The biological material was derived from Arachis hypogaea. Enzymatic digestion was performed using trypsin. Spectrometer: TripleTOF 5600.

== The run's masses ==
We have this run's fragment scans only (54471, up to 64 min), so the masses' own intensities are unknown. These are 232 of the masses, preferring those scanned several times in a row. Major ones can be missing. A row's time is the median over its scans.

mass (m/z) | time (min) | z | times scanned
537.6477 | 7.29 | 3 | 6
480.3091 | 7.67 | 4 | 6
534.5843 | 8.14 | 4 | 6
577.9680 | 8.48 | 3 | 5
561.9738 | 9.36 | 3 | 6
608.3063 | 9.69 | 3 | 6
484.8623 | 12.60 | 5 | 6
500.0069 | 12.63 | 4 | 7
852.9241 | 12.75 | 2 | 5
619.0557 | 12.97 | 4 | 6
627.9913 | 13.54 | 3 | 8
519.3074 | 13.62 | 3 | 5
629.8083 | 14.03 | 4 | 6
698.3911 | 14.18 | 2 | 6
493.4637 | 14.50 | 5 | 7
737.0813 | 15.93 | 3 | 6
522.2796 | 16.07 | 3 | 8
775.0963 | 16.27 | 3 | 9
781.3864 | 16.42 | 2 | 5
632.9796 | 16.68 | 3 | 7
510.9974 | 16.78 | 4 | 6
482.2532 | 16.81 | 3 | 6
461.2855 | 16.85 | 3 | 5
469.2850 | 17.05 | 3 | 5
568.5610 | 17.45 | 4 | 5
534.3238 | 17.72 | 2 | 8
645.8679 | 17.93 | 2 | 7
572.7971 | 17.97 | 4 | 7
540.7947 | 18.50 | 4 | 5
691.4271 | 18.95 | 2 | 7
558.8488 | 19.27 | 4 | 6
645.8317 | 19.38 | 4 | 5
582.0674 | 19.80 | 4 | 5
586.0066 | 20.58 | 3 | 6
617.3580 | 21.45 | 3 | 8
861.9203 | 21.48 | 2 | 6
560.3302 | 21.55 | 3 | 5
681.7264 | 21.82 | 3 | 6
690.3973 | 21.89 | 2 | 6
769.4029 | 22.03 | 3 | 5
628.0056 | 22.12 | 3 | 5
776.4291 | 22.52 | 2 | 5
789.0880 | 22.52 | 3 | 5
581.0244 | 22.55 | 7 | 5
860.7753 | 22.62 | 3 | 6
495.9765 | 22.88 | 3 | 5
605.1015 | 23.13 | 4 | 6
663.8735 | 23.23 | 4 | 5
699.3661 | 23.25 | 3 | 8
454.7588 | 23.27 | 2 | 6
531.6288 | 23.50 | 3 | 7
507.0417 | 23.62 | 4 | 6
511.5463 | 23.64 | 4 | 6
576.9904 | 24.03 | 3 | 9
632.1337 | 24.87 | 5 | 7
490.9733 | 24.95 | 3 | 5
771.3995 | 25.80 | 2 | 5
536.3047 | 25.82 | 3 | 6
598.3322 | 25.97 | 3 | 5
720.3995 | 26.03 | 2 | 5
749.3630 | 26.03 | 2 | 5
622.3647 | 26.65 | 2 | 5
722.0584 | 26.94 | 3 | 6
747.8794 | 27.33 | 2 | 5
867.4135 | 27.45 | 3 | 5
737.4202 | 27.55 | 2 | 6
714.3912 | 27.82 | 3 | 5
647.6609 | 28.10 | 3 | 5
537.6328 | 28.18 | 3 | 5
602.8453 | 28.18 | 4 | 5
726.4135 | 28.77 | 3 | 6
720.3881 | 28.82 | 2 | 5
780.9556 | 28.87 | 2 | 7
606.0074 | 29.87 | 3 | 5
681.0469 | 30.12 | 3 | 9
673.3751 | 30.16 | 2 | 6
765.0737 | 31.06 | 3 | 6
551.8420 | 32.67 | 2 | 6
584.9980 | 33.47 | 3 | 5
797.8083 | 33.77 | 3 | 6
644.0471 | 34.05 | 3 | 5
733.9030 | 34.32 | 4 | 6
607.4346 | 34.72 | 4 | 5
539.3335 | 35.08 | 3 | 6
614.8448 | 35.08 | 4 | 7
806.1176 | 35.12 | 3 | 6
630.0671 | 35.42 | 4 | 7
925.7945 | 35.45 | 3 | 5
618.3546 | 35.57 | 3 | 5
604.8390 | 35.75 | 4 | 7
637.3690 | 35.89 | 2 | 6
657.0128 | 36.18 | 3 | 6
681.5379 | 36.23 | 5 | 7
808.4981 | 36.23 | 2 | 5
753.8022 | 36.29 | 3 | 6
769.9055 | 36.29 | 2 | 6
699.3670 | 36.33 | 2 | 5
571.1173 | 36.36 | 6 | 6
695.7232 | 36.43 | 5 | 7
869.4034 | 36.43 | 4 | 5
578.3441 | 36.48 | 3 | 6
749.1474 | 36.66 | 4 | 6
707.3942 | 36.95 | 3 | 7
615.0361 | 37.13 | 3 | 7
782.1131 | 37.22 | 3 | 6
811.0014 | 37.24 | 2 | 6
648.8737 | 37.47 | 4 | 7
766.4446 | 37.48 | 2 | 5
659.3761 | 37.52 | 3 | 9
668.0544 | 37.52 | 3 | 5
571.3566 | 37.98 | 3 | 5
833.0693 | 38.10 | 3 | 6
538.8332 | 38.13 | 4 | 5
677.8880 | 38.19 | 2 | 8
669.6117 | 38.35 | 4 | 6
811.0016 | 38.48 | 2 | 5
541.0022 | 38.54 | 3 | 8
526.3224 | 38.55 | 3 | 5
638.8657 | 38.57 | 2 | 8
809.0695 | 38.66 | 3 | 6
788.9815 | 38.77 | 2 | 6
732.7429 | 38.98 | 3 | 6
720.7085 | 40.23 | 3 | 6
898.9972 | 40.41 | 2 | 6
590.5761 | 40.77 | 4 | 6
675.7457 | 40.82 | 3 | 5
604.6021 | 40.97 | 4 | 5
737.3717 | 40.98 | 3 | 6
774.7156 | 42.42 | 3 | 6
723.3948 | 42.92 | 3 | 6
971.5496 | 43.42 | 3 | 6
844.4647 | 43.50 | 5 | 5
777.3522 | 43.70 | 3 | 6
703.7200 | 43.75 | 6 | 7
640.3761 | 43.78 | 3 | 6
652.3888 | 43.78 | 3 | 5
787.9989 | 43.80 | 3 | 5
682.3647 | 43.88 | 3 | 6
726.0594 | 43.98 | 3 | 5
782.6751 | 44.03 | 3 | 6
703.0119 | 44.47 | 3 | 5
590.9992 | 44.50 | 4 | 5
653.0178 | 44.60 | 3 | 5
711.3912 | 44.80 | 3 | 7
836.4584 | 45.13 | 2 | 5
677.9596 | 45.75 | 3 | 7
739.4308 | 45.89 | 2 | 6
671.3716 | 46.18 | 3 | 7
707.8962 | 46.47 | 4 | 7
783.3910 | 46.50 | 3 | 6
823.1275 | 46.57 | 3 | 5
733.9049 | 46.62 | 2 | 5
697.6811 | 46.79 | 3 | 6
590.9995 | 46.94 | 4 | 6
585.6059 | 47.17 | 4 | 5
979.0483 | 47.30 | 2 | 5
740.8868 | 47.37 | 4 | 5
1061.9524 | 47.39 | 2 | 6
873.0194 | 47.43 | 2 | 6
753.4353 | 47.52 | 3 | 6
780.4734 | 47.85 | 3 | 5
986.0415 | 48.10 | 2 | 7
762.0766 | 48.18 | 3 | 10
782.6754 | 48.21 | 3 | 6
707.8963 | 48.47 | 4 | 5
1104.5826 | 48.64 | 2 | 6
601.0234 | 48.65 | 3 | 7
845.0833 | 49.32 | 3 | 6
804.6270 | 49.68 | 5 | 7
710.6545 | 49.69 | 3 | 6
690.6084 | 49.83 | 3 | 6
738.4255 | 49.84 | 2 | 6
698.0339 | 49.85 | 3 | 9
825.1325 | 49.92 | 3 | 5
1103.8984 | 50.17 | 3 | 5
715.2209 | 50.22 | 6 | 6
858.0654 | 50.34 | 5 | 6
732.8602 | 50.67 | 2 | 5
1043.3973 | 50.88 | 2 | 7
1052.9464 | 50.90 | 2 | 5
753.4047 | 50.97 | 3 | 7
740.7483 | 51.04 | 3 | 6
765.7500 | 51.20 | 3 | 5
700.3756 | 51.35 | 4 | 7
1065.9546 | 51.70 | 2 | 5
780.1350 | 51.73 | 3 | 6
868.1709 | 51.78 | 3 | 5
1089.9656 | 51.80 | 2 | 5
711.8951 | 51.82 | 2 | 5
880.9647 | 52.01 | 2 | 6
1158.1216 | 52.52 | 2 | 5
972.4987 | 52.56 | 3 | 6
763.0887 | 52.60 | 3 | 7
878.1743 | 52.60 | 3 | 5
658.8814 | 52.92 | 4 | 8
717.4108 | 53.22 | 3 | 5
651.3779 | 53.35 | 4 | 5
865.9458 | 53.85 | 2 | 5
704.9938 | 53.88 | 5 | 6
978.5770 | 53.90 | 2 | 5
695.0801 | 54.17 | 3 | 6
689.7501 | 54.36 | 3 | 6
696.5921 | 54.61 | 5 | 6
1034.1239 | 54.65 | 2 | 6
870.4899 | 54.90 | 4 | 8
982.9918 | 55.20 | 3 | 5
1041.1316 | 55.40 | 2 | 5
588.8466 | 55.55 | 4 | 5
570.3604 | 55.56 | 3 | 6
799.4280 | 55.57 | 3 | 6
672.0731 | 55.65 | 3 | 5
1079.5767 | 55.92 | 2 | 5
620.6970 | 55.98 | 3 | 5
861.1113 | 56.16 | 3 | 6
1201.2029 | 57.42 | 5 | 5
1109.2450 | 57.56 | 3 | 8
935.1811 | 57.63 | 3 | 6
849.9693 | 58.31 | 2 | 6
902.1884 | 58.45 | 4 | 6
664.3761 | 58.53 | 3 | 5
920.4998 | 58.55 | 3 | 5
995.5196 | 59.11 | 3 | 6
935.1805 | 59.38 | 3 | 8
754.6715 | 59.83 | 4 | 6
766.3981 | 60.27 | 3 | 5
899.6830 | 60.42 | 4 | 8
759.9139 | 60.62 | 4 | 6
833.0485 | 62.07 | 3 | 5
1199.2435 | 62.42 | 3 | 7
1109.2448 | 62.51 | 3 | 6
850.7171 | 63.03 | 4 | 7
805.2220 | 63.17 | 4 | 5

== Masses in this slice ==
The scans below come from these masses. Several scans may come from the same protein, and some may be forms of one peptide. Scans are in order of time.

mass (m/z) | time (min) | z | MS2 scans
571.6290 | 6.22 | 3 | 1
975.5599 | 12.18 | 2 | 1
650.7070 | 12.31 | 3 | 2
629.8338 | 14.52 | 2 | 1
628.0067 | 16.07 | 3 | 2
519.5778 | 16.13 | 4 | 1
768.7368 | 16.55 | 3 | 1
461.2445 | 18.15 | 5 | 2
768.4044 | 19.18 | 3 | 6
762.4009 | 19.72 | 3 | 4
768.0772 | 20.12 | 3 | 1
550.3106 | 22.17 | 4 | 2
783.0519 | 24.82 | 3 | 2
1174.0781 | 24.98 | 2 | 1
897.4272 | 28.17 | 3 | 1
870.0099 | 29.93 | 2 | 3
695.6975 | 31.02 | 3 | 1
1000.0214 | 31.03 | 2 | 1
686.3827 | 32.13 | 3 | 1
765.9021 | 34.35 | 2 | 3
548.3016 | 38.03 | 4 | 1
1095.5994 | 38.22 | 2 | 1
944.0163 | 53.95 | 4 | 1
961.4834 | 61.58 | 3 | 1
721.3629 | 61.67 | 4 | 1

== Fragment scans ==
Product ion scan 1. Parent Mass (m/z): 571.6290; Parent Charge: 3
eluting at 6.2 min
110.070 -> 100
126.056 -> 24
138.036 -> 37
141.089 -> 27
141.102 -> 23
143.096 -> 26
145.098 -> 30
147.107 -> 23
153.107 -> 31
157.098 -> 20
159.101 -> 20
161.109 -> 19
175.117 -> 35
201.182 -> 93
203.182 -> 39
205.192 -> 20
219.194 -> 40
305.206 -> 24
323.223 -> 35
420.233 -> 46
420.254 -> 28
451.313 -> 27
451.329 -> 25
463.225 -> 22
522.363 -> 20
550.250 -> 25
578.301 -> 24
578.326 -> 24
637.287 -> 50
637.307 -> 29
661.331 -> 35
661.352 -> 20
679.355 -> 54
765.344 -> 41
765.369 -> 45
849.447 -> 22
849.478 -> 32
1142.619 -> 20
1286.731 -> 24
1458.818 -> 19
Match: [iTRAQ8plex]-N[Deamidated]SATLGVQSSSGSGR - 0.99
From: Proline-rich protein PRCC (Ahy_B01g055027, A0A445AUX9)
Fragment ions: 175.117 y1, 420.233 b1, 463.225 y5, 550.250 y6, 578.301 b3, 637.287 y7, 661.352 b4-18, 679.355 b4, 765.344 y8, 849.447 b6

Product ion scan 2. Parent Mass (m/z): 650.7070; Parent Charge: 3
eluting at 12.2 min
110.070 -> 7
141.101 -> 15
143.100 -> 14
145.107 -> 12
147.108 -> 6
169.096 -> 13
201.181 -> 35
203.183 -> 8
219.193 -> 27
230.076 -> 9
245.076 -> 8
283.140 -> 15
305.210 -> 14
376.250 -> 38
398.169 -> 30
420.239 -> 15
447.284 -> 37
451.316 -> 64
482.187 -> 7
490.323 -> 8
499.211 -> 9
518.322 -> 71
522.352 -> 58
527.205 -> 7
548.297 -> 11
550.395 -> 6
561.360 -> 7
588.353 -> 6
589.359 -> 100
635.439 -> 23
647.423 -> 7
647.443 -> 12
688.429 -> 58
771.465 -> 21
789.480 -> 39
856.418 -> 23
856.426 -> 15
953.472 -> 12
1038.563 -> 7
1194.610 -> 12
Match: [iTRAQ8plex]-AAAAVTPANDELAK[iTRAQ8plex] - 0.99
From: Chlorophyll a-b binding protein, chloroplastic (Ahy_B05g074170, A0A444YY35)
Fragment ions: 141.101 internal PA-28, 169.096 internal PA, 230.076 internal ND, 245.076 internal DE, 283.140 internal PAN, 305.210 whole tag, 376.250 b1, 447.284 b2, 451.316 y1, 490.323 a3, 518.322 b3, 522.352 y2, 527.205 internal PANDE, 561.360 a4, 589.359 b4, 635.439 y3, 688.429 b5, 771.465 b6-18, 789.480 b6

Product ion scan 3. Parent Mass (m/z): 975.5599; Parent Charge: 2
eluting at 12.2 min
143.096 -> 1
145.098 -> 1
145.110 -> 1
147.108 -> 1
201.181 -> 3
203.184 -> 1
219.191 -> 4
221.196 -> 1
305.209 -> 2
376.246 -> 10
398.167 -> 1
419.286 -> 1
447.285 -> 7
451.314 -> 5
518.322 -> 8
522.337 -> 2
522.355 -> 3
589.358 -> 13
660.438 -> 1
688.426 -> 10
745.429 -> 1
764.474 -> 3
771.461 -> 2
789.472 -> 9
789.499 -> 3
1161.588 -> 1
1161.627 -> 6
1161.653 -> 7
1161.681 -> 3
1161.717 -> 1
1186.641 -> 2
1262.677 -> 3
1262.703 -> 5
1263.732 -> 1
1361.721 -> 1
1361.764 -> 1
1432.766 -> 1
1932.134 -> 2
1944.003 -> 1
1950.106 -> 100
Same neutral mass as scan 2, in a different charge state and at about the same time. The peaks in common include that scan's b1, b2, b3, b4, b5, b6, y1 and y2.
Match: [iTRAQ8plex]-AAAAVTPANDELAK[iTRAQ8plex] - 0.99
From: Chlorophyll a-b binding protein, chloroplastic (Ahy_B05g074170, A0A444YY35)
Fragment ions: 305.209 whole tag, 376.246 b1, 398.167 internal PAND, 419.286 a2, 447.285 b2, 451.314 y1, 518.322 b3, 522.355 y2, 589.358 b4, 688.426 b5, 764.474 y4, 771.461 b6-18, 789.472 b6, 1161.653 y8, 1186.641 b10, 1262.677 y9, 1361.764 y10, 1950.106 parent

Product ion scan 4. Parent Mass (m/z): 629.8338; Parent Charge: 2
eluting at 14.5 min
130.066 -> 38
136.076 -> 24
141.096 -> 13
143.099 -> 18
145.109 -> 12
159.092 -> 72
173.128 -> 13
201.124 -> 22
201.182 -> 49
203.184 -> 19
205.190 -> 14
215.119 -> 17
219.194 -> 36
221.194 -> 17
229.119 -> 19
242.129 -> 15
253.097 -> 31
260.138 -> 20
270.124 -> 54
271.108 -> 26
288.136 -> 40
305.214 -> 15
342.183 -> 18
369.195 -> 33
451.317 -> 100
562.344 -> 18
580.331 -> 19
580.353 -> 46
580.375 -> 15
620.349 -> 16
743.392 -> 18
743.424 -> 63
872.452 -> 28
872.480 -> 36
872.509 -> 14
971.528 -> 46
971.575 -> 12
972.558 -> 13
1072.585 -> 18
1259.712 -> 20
Match: WTVEYEK[iTRAQ8plex] - 0.99
From: Bet v I/Major latex protein domain-containing protein (Ahy_A08g040489, A0A445C009)
Fragment ions: 136.076 imm Y, 159.092 imm W, 173.128 internal TV-28, 201.124 internal TV, 229.119 internal VE, 260.138 a2, 270.124 b2-18, 288.136 b2, 305.214 whole tag, 369.195 b3-18, 451.317 y1, 562.344 y2-18, 580.353 y2, 743.424 y3, 872.480 y4, 971.528 y5, 1072.585 y6

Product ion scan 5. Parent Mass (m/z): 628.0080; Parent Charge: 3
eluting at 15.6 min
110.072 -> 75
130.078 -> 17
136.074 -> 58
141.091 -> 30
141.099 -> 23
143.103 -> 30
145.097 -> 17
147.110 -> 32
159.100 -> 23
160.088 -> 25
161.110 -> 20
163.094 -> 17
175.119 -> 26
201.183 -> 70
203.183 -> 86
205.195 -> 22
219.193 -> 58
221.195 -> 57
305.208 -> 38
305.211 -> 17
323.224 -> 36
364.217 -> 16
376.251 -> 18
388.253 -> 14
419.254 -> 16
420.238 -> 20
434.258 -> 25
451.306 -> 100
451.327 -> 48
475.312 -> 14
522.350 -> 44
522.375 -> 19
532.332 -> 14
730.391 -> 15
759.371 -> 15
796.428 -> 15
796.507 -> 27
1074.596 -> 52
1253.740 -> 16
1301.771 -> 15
Match: no peptide assigned

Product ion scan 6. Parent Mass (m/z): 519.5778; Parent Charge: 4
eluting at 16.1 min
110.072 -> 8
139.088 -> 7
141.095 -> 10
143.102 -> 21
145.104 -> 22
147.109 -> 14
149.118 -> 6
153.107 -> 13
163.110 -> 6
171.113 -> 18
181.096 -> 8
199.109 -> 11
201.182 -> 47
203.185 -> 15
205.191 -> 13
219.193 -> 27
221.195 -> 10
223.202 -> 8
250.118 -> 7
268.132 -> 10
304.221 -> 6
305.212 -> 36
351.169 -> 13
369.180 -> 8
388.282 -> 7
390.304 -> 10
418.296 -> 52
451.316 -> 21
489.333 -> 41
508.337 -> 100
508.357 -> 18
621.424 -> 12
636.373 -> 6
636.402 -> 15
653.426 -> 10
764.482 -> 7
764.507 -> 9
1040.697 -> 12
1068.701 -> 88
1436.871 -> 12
Match: [iTRAQ8plex]-IAFK[iTRAQ8plex]PTSTIGK[iTRAQ8plex] - 0.99
From: Chorismate synthase (Ahy_A09g041490, A0A445BCY7)
Fragment ions: 171.113 internal IG, 181.096 internal PT-18, 199.109 internal PT, 305.212 whole tag, 390.304 a1, 418.296 b1, 451.316 y1, 489.333 b2, 508.337 y2, 621.424 y3, 636.402 b3, 1068.701 b4, 1436.871 b8-18

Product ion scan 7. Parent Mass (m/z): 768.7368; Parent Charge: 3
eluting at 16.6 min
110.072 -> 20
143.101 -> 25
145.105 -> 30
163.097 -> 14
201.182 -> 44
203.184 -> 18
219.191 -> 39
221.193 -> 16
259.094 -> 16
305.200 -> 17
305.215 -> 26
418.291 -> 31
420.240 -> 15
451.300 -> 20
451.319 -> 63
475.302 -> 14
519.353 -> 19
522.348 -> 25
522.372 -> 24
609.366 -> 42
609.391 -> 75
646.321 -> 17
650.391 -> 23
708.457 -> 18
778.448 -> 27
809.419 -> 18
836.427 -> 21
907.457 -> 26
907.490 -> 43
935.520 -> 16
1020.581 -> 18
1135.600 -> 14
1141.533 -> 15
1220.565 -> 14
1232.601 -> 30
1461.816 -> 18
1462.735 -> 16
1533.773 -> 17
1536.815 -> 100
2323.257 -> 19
Match: [iTRAQ8plex]-LTMQEIDNSN[Deamidated]GSVSAK[iTRAQ8plex] via the M+1 peak - 0.55; or [iTRAQ8plex]-LTMQEIDN[Deamidated]SN[Deamidated]GSVSAK[iTRAQ8plex] - 0.25; or [iTRAQ8plex]-LTMQEIDN[Deamidated]SNGSVSAK[iTRAQ8plex] via the M+1 peak - 0.10
Either deamidation, or the instrument picked a heavier isotope.
From: Bet v I/Major latex protein domain-containing protein (Ahy_A08g040489, A0A445C009)
Fragment ions under the best match: 305.200 y3^2+, 305.215 whole tag, 418.291 b1, 451.319 y1, 519.353 b2, 522.348 y2, 609.391 y3, 650.391 b3, 708.457 y4, 778.448 b4, 907.490 b5, 1020.581 b6, 1135.600 b7, 1232.601 b8-17

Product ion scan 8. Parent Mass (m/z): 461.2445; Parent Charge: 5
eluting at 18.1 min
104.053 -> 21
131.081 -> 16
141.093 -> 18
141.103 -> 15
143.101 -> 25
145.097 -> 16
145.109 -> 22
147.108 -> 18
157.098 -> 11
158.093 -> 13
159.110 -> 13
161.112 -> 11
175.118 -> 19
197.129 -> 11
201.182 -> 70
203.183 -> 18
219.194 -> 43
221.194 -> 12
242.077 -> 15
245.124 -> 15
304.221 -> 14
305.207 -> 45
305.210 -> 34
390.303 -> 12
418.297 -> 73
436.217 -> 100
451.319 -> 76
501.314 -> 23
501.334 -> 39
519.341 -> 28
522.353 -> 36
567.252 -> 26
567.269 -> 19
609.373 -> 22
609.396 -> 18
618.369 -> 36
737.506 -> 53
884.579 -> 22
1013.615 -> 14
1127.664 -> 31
Match: [iTRAQ8plex]-LTMQEIDNSNGSVSAK[iTRAQ8plex] - 0.90
From: Bet v I/Major latex protein domain-containing protein (Ahy_A08g040489, A0A445C009)
Fragment ions: 104.053 imm M, 390.303 a1, 418.297 b1, 451.319 y1, 501.334 b2-18, 519.341 b2, 522.353 y2, 609.396 y3

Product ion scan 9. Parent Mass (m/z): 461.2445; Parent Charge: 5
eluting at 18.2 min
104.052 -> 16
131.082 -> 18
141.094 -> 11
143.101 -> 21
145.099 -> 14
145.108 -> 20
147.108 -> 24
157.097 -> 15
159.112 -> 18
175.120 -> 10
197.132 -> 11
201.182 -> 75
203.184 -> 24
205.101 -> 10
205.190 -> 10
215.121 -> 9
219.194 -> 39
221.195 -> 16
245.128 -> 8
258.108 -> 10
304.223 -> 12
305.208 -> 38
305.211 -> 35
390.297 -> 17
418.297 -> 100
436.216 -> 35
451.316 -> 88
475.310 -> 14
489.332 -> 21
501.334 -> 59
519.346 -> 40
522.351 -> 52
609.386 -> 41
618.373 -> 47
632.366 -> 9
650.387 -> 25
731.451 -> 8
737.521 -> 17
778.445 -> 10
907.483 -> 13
Same precursor as scan 8 and at about the same time. The peaks in common include that scan's b1, b2, y1, y2 and y3.
Match: [iTRAQ8plex]-LTMQEIDNSNGSVSAK[iTRAQ8plex] - 0.90
From: Bet v I/Major latex protein domain-containing protein (Ahy_A08g040489, A0A445C009)
Fragment ions: 104.052 imm M, 258.108 internal QE, 305.211 whole tag, 390.297 a1, 418.297 b1, 451.316 y1, 501.334 b2-18, 519.346 b2, 522.351 y2, 609.386 y3, 632.366 b3-18, 650.387 b3, 778.445 b4, 907.483 b5

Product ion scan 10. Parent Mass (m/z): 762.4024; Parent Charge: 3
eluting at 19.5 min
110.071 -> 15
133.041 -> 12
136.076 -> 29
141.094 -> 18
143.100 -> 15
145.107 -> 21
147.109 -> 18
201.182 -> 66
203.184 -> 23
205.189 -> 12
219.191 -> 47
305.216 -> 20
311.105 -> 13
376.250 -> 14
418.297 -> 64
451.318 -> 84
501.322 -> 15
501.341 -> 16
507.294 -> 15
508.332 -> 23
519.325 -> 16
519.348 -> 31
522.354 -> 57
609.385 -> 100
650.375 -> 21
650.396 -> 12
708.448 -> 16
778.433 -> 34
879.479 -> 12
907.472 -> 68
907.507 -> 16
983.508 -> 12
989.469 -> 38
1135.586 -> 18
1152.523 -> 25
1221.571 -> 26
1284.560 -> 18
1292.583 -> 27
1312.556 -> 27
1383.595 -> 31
Match: [iTRAQ8plex]-LTMQEIDNSN[Ammonia-loss]GSVSAK[iTRAQ8plex] - 0.35; or [iTRAQ8plex]-LTMQEIDN[Ammonia-loss]SNGSVSAK[iTRAQ8plex] - 0.35; or something else - 0.30
The site of the modification is ambiguous.
From: Bet v I/Major latex protein domain-containing protein (Ahy_A08g040489, A0A445C009), if the peptide is right
Fragment ions under the best match: 418.297 b1, 451.318 y1, 501.341 b2-18, 519.348 b2, 522.354 y2, 609.385 y3, 650.375 b3, 708.448 y4, 778.433 b4, 879.479 a5, 907.472 b5, 1135.586 b7

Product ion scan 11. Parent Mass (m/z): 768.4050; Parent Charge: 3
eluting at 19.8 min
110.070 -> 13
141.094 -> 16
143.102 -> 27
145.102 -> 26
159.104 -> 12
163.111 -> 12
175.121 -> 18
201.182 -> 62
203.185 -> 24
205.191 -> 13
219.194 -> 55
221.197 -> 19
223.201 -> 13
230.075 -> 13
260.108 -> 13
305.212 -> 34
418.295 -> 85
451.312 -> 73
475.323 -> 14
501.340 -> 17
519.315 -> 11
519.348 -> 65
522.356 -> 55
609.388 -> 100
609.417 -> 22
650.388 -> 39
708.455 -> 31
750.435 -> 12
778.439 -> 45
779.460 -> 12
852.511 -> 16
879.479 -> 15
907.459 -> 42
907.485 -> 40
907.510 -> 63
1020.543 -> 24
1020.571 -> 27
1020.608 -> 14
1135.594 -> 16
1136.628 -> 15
Relative to scan 8, the neutral mass is about 1.01 Da heavier. The peaks in common include scan 8's b1, b2, y1, y2 and y3.
Match: [iTRAQ8plex]-LTMQEIDNSN[Deamidated]GSVSAK[iTRAQ8plex] - 0.80; or [iTRAQ8plex]-LTMQEIDN[Deamidated]SNGSVSAK[iTRAQ8plex] - 0.15
The site of the modification is ambiguous.
From: Bet v I/Major latex protein domain-containing protein (Ahy_A08g040489, A0A445C009)
Fragment ions under the best match: 230.075 internal DN, 260.108 internal MQ, 305.212 whole tag, 418.295 b1, 451.312 y1, 501.340 b2-18, 519.348 b2, 522.356 y2, 609.388 y3, 650.388 b3, 708.455 y4, 778.439 b4, 852.511 y6, 907.485 b5, 1020.571 b6, 1135.594 b7

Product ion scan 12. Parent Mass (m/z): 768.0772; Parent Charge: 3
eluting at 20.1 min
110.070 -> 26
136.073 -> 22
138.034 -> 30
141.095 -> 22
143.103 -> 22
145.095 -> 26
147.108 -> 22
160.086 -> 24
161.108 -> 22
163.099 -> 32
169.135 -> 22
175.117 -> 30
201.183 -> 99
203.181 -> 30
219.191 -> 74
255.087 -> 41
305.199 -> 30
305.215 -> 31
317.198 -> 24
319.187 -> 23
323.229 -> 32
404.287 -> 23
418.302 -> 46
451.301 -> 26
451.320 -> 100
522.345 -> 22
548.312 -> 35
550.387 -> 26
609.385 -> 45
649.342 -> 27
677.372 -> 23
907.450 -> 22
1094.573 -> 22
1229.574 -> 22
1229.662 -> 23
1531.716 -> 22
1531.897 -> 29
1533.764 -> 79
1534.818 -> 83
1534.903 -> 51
The same neutral mass as scan 8, at another charge, but 2 min later. The peaks in common include that scan's b1, y1, y2 and y3.
Match: [iTRAQ8plex]-LTMQEIDNSNGSVSAK[iTRAQ8plex] - 0.90
From: Bet v I/Major latex protein domain-containing protein (Ahy_A08g040489, A0A445C009)
Fragment ions: 305.199 y3^2+, 305.215 whole tag, 418.302 b1, 451.320 y1, 522.345 y2, 609.385 y3

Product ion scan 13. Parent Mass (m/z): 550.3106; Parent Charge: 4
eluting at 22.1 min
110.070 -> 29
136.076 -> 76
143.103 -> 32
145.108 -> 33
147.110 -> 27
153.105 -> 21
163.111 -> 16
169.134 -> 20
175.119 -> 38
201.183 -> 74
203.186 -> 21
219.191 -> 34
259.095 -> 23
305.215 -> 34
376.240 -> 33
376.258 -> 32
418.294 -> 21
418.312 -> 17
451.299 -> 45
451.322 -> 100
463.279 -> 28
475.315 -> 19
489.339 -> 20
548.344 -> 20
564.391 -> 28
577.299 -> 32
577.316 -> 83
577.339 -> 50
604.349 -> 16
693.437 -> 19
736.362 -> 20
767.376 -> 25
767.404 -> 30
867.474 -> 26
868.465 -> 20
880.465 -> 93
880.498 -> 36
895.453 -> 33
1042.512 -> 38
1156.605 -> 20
Match: [iTRAQ8plex]-MHANHFLVTDYLK[iTRAQ8plex] via the M+1 peak - 0.40; or something else - 0.60
From: beta-glucosidase (Ahy_B07g088346, A0A444YE88), if the peptide is right
Fragment ions: 110.070 imm H, 136.076 imm Y, 305.215 whole tag, 451.322 y1, 564.391 y2, 895.453 b5, 1042.512 b6

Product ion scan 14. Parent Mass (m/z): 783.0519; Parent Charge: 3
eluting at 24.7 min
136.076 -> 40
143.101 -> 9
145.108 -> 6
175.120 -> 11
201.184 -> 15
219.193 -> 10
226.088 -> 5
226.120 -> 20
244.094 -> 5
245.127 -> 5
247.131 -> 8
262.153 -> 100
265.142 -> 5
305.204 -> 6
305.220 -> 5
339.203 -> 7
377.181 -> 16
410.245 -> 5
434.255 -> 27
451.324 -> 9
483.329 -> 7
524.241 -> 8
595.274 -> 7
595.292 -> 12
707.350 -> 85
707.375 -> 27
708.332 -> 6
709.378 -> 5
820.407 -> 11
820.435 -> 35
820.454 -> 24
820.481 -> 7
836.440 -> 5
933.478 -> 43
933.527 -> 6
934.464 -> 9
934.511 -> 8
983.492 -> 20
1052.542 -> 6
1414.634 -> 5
Match: [iTRAQ8plex]-ETGDIYSTNEPQLAFN[Deamidated]SR - 0.99
From: PCI domain-containing protein (Ahy_A07g034732, A0A445CCK0)
Fragment ions: 136.076 imm Y, 175.120 y1, 226.120 internal PQ, 244.094 internal NE, 245.127 y2-17, 262.153 y2, 339.203 internal PQL, 377.181 y3, 434.255 b1, 524.241 y4, 595.292 y5, 707.350 b4, 820.435 b5, 836.440 y7, 933.478 y8, 983.492 b6

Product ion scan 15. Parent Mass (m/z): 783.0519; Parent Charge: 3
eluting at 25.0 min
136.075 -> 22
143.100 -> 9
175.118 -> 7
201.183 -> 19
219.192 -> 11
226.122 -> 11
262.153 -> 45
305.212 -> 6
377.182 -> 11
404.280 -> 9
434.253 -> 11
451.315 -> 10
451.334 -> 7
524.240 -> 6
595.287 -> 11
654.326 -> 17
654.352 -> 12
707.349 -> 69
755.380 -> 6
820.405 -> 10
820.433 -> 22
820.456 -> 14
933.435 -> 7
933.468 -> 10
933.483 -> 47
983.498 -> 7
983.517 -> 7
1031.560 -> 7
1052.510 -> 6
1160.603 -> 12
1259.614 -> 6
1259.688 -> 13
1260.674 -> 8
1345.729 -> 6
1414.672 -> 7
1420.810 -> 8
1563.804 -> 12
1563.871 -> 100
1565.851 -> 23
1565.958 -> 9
Same precursor as scan 14 and at about the same time. Recurring here: that scan's b5, b6, y1, y2, y3, y4, y5 and y8.
Match: [iTRAQ8plex]-ETGDIYSTNEPQLAFN[Deamidated]SR - 0.99
From: PCI domain-containing protein (Ahy_A07g034732, A0A445CCK0)
Fragment ions: 136.075 imm Y, 175.118 y1, 262.153 y2, 305.212 whole tag, 377.182 y3, 434.253 b1, 524.240 y4, 595.287 y5, 707.349 b4, 820.433 b5, 933.483 y8, 983.498 b6, 1052.510 b7-18, 1259.614 y11-18, 1414.672 b10

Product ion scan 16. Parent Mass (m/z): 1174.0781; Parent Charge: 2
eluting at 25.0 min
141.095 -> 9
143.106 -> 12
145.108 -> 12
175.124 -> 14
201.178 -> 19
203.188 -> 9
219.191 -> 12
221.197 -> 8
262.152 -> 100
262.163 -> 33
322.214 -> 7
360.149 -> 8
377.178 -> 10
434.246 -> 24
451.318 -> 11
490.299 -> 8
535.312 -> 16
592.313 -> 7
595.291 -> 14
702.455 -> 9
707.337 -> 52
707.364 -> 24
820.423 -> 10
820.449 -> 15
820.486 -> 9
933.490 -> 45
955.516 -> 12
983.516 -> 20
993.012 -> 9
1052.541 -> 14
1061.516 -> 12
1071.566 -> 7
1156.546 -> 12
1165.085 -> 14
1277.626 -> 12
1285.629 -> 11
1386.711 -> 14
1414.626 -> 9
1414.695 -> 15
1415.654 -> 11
The same neutral mass as scan 14, in a different charge state and at about the same time. Shared peaks include scan 14's b4, b5, y1, y2, y3, y5 and y8.
Match: [iTRAQ8plex]-ETGDIYSTNEPQLAFN[Deamidated]SR - 0.99
From: PCI domain-containing protein (Ahy_A07g034732, A0A445CCK0)
Fragment ions: 175.124 y1, 262.152 y2, 360.149 y3-17, 377.178 y3, 535.312 b2, 592.313 b3, 595.291 y5, 707.364 b4, 820.423 b5, 933.490 y8, 955.516 a6, 983.516 b6, 1052.541 b7-18, 1165.085 parent-18^2+, 1277.626 y11, 1285.629 b9, 1414.695 b10

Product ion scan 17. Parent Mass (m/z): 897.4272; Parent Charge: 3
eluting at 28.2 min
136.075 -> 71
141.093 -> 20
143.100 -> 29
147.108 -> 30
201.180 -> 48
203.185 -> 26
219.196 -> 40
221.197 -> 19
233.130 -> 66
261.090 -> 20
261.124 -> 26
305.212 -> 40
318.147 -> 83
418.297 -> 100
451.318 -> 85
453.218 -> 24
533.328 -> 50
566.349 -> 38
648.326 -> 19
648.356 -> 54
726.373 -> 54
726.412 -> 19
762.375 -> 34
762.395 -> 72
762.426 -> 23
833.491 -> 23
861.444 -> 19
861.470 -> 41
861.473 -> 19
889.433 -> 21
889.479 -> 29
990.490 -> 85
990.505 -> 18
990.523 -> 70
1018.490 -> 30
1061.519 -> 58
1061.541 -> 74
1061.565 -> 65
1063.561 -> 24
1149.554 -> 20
Match: [iTRAQ8plex]-IN[Deamidated]DNVEAPYGYMEYC[Carbamidomethyl]DK[iTRAQ8plex] - 0.98
From: Bet v I/Major latex protein domain-containing protein (Ahy_A08g040489, A0A445C009)
Fragment ions: 136.075 imm Y, 233.130 internal PY-28, 261.090 internal ME, 261.124 internal PY, 305.212 whole tag, 318.147 internal PYG, 418.297 b1, 451.318 y1, 533.328 b2, 566.349 y2, 648.356 b3, 726.373 y3, 762.395 b4, 861.470 b5, 889.433 y4, 990.505 b6, 1018.490 y5, 1061.541 b7

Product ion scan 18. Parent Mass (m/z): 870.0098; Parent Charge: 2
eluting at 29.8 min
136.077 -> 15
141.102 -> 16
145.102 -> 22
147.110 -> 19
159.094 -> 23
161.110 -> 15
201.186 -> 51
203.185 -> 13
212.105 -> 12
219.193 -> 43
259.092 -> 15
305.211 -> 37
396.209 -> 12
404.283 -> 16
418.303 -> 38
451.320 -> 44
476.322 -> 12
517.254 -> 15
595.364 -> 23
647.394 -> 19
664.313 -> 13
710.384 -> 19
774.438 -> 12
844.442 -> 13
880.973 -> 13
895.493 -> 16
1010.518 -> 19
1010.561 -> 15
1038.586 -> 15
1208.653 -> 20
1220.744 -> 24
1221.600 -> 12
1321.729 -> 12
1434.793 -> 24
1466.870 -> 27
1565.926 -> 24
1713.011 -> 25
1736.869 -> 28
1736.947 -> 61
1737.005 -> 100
Match: unassigned

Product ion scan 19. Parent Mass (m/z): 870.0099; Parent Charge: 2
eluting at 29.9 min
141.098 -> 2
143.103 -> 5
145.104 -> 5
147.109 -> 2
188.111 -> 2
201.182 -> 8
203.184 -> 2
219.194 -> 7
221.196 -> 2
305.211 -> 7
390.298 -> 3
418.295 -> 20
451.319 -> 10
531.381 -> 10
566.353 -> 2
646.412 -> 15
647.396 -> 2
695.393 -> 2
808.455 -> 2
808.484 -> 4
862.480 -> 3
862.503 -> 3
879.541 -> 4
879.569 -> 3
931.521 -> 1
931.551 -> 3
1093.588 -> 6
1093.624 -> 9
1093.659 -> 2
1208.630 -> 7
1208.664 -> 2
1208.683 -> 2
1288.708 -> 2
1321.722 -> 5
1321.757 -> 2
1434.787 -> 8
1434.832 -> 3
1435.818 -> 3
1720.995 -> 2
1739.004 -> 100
Match: [iTRAQ8plex]-IIN[Deamidated]GLDLEDK[iTRAQ8plex] - 0.99
From: Chlorophyll a-b binding protein, chloroplastic (Ahy_B05g074170, A0A444YY35)
Fragment ions: 390.298 a1, 418.295 b1, 451.319 y1, 531.381 b2, 566.353 y2, 646.412 b3, 695.393 y3, 808.484 y4, 931.551 b6, 1093.588 y7, 1208.630 y8, 1288.708 b9, 1321.722 y9

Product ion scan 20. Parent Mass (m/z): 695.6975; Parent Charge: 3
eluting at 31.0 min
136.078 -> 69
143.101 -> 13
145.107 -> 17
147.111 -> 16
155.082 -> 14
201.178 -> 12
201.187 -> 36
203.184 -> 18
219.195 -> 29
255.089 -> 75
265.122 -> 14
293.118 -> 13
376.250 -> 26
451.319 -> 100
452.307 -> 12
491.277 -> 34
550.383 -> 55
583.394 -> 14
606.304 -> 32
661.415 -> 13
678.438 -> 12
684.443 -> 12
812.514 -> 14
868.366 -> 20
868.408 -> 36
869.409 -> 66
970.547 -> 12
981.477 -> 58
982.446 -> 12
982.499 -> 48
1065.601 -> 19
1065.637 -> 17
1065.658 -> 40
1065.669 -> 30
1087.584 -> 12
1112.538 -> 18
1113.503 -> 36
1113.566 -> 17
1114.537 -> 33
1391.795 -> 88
Match: [iTRAQ8plex]-LNIYYDMQHSVLER - 0.60; or something else - 0.40
From: FAR1 domain-containing protein (Ahy_B03g066854, A0A445A541), if the peptide is right
Fragment ions: 136.078 imm Y, 981.477 y8-18, 1114.537 y9

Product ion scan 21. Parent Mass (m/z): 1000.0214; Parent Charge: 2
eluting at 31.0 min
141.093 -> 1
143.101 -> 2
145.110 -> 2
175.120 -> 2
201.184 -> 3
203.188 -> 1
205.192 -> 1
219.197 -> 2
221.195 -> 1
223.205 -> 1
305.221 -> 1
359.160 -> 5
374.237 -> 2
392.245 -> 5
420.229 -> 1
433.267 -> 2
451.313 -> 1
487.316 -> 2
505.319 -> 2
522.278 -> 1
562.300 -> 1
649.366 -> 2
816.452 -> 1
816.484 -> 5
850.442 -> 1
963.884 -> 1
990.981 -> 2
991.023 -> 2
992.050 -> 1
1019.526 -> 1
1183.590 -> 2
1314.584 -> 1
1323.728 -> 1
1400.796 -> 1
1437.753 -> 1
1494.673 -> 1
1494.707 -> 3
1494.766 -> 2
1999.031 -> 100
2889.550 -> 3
Match: [iTRAQ8plex]-SLGSSNMSDMVVAQLR - 0.90
From: C3H1-type domain-containing protein (Ahy_B05g074647, A0A444YZG7)
Fragment ions: 175.120 y1, 392.245 b1, 487.316 b2-18, 816.484 y7, 850.442 b6, 991.023 parent-18^2+, 1314.584 b10, 1494.707 y14, 1999.031 parent

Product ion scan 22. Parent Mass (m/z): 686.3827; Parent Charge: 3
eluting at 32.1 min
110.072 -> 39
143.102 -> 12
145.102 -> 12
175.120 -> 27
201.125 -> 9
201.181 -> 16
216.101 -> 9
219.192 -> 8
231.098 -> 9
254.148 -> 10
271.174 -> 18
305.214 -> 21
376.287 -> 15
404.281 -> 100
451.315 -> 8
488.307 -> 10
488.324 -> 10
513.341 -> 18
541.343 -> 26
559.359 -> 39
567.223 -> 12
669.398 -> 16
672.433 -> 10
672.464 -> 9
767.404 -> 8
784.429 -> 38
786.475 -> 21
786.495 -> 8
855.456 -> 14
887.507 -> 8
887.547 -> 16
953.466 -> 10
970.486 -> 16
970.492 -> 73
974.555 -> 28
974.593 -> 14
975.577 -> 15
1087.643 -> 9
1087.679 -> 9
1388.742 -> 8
Match: [iTRAQ8plex]-VHQDADISTNLASLLR - 0.99
From: a variant or close relative of Deoxyuridine 5'-triphosphate nucleotidohydrolase (Ahy_A07g032370, A0A445C6R4)
Fragment ions: 110.072 imm H, 175.120 y1, 201.125 internal IS, 271.174 b2^2+, 305.214 whole tag, 376.287 a1, 404.281 b1, 488.324 y4, 513.341 a2, 541.343 b2, 559.359 y5, 669.398 b3, 672.433 y6, 767.404 b4-17, 784.429 b4, 786.475 y7, 855.456 b5, 887.547 y8, 953.466 b6-17, 970.492 b6, 974.555 y9, 1087.643 y10, 1388.742 y13

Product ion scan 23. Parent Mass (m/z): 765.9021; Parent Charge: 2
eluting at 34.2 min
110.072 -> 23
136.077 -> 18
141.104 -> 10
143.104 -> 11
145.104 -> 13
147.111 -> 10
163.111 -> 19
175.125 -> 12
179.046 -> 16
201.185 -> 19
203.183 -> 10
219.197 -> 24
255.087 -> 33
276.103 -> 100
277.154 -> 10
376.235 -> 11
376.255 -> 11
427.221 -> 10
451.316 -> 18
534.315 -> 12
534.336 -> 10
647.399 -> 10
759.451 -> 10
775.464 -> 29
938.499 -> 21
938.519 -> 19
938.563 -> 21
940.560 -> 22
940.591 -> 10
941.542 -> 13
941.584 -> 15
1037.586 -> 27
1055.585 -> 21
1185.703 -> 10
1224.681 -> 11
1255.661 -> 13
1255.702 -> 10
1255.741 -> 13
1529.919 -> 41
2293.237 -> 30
Match: [iTRAQ8plex]-ATGIQYVFAPC[Carbamidomethyl] - 0.99
From: beta-glucosidase (Ahy_B07g088346, A0A444YE88)
Fragment ions: 136.077 imm Y, 179.046 y1, 276.103 y2, 376.255 b1, 534.315 b3, 647.399 b4, 775.464 b5, 938.519 b6, 1037.586 b7, 1255.702 b9

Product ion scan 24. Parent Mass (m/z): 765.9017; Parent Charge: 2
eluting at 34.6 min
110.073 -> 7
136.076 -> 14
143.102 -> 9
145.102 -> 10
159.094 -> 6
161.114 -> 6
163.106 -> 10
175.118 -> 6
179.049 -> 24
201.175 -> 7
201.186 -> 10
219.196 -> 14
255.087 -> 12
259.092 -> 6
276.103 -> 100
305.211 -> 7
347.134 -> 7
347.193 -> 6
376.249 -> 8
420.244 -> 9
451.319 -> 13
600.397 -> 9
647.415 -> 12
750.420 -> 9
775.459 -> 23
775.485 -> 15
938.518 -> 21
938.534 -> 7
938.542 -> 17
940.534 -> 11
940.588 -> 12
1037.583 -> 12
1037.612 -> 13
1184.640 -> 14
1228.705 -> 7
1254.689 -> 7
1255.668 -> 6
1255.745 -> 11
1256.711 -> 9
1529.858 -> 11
Same precursor as scan 23 and at about the same time. The peaks in common include scan 23's b1, b4, b5, b6, b7, y1 and y2.
Match: [iTRAQ8plex]-ATGIQYVFAPC[Carbamidomethyl] - 0.99
From: beta-glucosidase (Ahy_B07g088346, A0A444YE88)
Fragment ions: 136.076 imm Y, 179.049 y1, 276.103 y2, 305.211 whole tag, 347.134 y3, 376.249 b1, 647.415 b4, 775.459 b5, 938.518 b6, 1037.583 b7, 1184.640 b8

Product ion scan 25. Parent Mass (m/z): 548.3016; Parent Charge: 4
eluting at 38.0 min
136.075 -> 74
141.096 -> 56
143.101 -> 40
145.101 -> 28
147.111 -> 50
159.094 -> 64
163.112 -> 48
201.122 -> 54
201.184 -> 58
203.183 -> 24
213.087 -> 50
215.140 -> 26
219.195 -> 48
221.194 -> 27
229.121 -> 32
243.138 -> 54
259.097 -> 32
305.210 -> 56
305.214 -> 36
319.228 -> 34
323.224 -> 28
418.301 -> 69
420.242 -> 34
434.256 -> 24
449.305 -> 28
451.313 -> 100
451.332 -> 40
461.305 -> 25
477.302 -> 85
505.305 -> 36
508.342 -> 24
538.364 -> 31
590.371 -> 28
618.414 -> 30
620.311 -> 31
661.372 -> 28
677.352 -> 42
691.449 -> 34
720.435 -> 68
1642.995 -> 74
Match: [iTRAQ8plex]-IVTPDVVEVEDLDSTVR - 0.60; or something else - 0.40
From: Deoxyuridine 5'-triphosphate nucleotidohydrolase (Ahy_A07g032370, A0A445C6R4), if the peptide is right
Fragment ions: 305.214 whole tag, 418.301 b1, 618.414 b3

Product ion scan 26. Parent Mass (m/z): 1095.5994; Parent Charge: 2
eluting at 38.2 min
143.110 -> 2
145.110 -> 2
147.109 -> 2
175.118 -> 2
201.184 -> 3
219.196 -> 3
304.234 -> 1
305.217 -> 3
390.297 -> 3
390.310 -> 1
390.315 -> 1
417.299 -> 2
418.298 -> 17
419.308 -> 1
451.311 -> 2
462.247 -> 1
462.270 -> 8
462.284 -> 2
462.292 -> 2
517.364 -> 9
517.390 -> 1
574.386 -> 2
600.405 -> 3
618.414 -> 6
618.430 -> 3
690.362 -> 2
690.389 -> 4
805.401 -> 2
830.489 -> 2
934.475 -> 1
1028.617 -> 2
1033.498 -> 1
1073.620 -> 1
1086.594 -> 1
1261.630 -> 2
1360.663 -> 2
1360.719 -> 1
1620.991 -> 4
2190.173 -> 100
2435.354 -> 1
Match: [iTRAQ8plex]-IVTPDVVEVEDLDSTVR - 0.99
From: Deoxyuridine 5'-triphosphate nucleotidohydrolase (Ahy_A07g032370, A0A445C6R4)
Fragment ions: 175.118 y1, 390.297 a1, 418.298 b1, 462.270 y4, 517.364 b2, 600.405 b3-18, 618.414 b3, 690.389 y6, 805.401 y7, 830.489 b5, 1028.617 b7, 1033.498 y9, 1086.594 parent-18^2+, 1261.630 y11, 1360.719 y12, 2190.173 parent

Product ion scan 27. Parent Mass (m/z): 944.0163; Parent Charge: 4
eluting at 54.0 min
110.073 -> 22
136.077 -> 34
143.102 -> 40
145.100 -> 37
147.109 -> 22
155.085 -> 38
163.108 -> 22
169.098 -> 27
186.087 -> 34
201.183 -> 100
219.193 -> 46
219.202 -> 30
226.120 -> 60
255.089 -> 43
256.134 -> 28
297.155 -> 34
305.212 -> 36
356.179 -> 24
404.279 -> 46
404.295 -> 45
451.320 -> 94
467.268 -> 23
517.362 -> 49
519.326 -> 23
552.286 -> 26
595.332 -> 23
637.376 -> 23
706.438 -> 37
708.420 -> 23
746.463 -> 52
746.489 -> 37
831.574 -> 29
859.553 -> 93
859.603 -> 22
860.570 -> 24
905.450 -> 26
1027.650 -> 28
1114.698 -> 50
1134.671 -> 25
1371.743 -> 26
Match: [iTRAQ8plex]-VIATGLPASPGAAIGQIVFTADDAEAWHAEGK[iTRAQ8plex] via the M+1 peak - 0.85; or something else - 0.15
From: Pyruvate, phosphate dikinase (Ahy_B01g055796, A0A445AX60)
Fragment ions: 110.073 imm H, 226.120 internal PGA, 297.155 internal PGAA, 305.212 whole tag, 404.279 b1, 451.320 y1, 517.362 b2, 637.376 y3, 708.420 y4, 746.463 b5, 859.553 b6, 1027.650 b8, 1114.698 b9

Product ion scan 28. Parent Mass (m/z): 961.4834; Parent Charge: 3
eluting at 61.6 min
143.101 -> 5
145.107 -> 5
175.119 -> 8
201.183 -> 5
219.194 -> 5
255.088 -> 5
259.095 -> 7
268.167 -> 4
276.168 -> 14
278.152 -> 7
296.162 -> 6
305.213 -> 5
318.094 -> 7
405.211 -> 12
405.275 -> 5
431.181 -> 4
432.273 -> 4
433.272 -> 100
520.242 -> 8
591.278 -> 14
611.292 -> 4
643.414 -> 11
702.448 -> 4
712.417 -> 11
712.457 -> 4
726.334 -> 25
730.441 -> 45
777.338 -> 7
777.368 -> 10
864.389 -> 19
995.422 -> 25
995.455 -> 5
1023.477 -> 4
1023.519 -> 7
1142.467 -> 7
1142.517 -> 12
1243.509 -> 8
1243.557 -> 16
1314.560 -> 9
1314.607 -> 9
Match: [iTRAQ8plex]-QPLSPPTLSDDLATFMSWADETR - 0.99
From: Pyruvate, phosphate dikinase (Ahy_B01g055796, A0A445AX60)
Fragment ions: 175.119 y1, 276.168 y2, 278.152 internal PPT-18, 296.162 internal PPT, 305.213 whole tag, 318.094 internal SDD, 405.211 y3, 405.275 a1, 431.181 internal LSDD, 433.272 b1, 520.242 y4, 591.278 y5, 643.414 b3, 702.448 a4, 712.417 b4-18, 730.441 b4, 777.338 y6, 864.389 y7, 995.422 y8, 1243.557 y10, 1314.560 y11

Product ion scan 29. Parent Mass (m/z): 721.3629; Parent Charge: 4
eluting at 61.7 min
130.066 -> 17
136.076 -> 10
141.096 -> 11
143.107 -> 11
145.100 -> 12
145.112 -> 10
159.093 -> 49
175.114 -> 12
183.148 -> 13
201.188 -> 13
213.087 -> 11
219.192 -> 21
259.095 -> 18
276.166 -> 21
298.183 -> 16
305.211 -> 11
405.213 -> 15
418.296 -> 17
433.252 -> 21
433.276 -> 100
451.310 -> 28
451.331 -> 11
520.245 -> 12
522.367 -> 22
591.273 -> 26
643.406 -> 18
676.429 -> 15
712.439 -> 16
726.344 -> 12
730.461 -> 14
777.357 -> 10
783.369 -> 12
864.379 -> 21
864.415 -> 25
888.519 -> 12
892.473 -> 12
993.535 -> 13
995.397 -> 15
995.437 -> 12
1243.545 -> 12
Same neutral mass as scan 28, in a different charge state and at about the same time. Shared peaks include that scan's y2, y3, y4, y5, y6, y7, y8 and y10.
Match: [iTRAQ8plex]-QPLSPPTLSDDLATFMSWADETR - 0.90
From: Pyruvate, phosphate dikinase (Ahy_B01g055796, A0A445AX60)
Fragment ions: 159.093 imm W, 276.166 y2, 405.213 y3, 433.276 b1, 520.245 y4, 591.273 y5, 643.406 b3, 712.439 b4-18, 777.357 y6, 864.379 y7, 995.437 y8, 1243.545 y10

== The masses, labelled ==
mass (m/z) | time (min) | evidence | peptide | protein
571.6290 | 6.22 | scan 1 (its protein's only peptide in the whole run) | [iTRAQ8plex]-N[Deamidated]SATLGVQSSSGSGR | Proline-rich protein PRCC (A0A445AUX9) (rests on one peptide)
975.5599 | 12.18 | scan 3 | [iTRAQ8plex]-AAAAVTPANDELAK[iTRAQ8plex] | Chlorophyll a-b binding protein, chloroplastic (A0A444YY35)
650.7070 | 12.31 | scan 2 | [iTRAQ8plex]-AAAAVTPANDELAK[iTRAQ8plex] | Chlorophyll a-b binding protein, chloroplastic (A0A444YY35)
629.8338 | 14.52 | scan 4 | WTVEYEK[iTRAQ8plex] | Bet v I/Major latex protein domain-containing protein (A0A445C009)
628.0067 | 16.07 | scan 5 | not assigned | -
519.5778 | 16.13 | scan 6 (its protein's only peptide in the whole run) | [iTRAQ8plex]-IAFK[iTRAQ8plex]PTSTIGK[iTRAQ8plex] | Chorismate synthase (A0A445BCY7) (rests on one peptide)
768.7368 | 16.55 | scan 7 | [iTRAQ8plex]-LTMQEIDNSN[Deamidated]GSVSAK[iTRAQ8plex] via the M+1 peak (uncertain) | Bet v I/Major latex protein domain-containing protein (A0A445C009)
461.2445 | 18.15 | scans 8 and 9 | [iTRAQ8plex]-LTMQEIDNSNGSVSAK[iTRAQ8plex] | Bet v I/Major latex protein domain-containing protein (A0A445C009)
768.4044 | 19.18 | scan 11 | [iTRAQ8plex]-LTMQEIDNSN[Deamidated]GSVSAK[iTRAQ8plex] (site uncertain) | Bet v I/Major latex protein domain-containing protein (A0A445C009)
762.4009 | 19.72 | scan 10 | [iTRAQ8plex]-LTMQEIDNSN[Ammonia-loss]GSVSAK[iTRAQ8plex] (only a guess) | Bet v I/Major latex protein domain-containing protein (A0A445C009), if the peptide is right
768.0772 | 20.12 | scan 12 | [iTRAQ8plex]-LTMQEIDNSNGSVSAK[iTRAQ8plex] | Bet v I/Major latex protein domain-containing protein (A0A445C009)
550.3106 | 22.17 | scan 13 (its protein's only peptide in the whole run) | [iTRAQ8plex]-MHANHFLVTDYLK[iTRAQ8plex] via the M+1 peak (only a guess) | beta-glucosidase (A0A444YE88), if the peptide is right (rests on one peptide)
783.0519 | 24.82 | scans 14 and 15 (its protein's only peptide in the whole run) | [iTRAQ8plex]-ETGDIYSTNEPQLAFN[Deamidated]SR | PCI domain-containing protein (A0A445CCK0) (rests on one peptide)
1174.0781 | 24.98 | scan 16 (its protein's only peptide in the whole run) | [iTRAQ8plex]-ETGDIYSTNEPQLAFN[Deamidated]SR | PCI domain-containing protein (A0A445CCK0) (rests on one peptide)
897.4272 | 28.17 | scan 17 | [iTRAQ8plex]-IN[Deamidated]DNVEAPYGYMEYC[Carbamidomethyl]DK[iTRAQ8plex] | Bet v I/Major latex protein domain-containing protein (A0A445C009)
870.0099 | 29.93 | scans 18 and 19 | [iTRAQ8plex]-IIN[Deamidated]GLDLEDK[iTRAQ8plex] | Chlorophyll a-b binding protein, chloroplastic (A0A444YY35)
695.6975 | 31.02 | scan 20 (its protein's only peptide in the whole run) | [iTRAQ8plex]-LNIYYDMQHSVLER (uncertain) | FAR1 domain-containing protein (A0A445A541), if the peptide is right (rests on one peptide)
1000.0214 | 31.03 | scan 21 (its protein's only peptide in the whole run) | [iTRAQ8plex]-SLGSSNMSDMVVAQLR | C3H1-type domain-containing protein (A0A444YZG7) (rests on one peptide)
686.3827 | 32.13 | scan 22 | [iTRAQ8plex]-VHQDADISTNLASLLR | a variant or close relative of Deoxyuridine 5'-triphosphate nucleotidohydrolase (A0A445C6R4)
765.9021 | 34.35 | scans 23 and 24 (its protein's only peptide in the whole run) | [iTRAQ8plex]-ATGIQYVFAPC[Carbamidomethyl] | beta-glucosidase (A0A444YE88) (rests on one peptide)
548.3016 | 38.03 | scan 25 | [iTRAQ8plex]-IVTPDVVEVEDLDSTVR (uncertain) | Deoxyuridine 5'-triphosphate nucleotidohydrolase (A0A445C6R4), if the peptide is right
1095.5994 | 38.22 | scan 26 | [iTRAQ8plex]-IVTPDVVEVEDLDSTVR | Deoxyuridine 5'-triphosphate nucleotidohydrolase (A0A445C6R4)
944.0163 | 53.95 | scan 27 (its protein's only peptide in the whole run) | [iTRAQ8plex]-VIATGLPASPGAAIGQIVFTADDAEAWHAEGK[iTRAQ8plex] via the M+1 peak | Pyruvate, phosphate dikinase (A0A445AX60) (rests on one peptide)
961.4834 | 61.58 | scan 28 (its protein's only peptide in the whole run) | [iTRAQ8plex]-QPLSPPTLSDDLATFMSWADETR | Pyruvate, phosphate dikinase (A0A445AX60) (rests on one peptide)
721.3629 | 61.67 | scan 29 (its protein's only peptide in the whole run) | [iTRAQ8plex]-QPLSPPTLSDDLATFMSWADETR | Pyruvate, phosphate dikinase (A0A445AX60) (rests on one peptide)

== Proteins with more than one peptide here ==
- Scans 2, 3 and 19: 2 peptides of Chlorophyll a-b binding protein, chloroplastic (Ahy_B05g074170, A0A444YY35). These scans cover residues 89-102 and 231-240 of its 321 residues.
- Scans 4, 7, 8, 9, 11, 12 and 17: 3 peptides of Bet v I/Major latex protein domain-containing protein (Ahy_A08g040489, A0A445C009). These scans cover residues 102-141 of its 153 residues. Scan 10 may belong here too.
- Scans 22 and 26: 2 peptides of Deoxyuridine 5'-triphosphate nucleotidohydrolase (Ahy_A07g032370, A0A445C6R4) or of its close relatives. Scan 25 may belong here too.
- Scans 27, 28 and 29: 2 peptides of Pyruvate, phosphate dikinase (Ahy_B01g055796, A0A445AX60). These scans cover residues 423-454 and 542-564 of its 901 residues.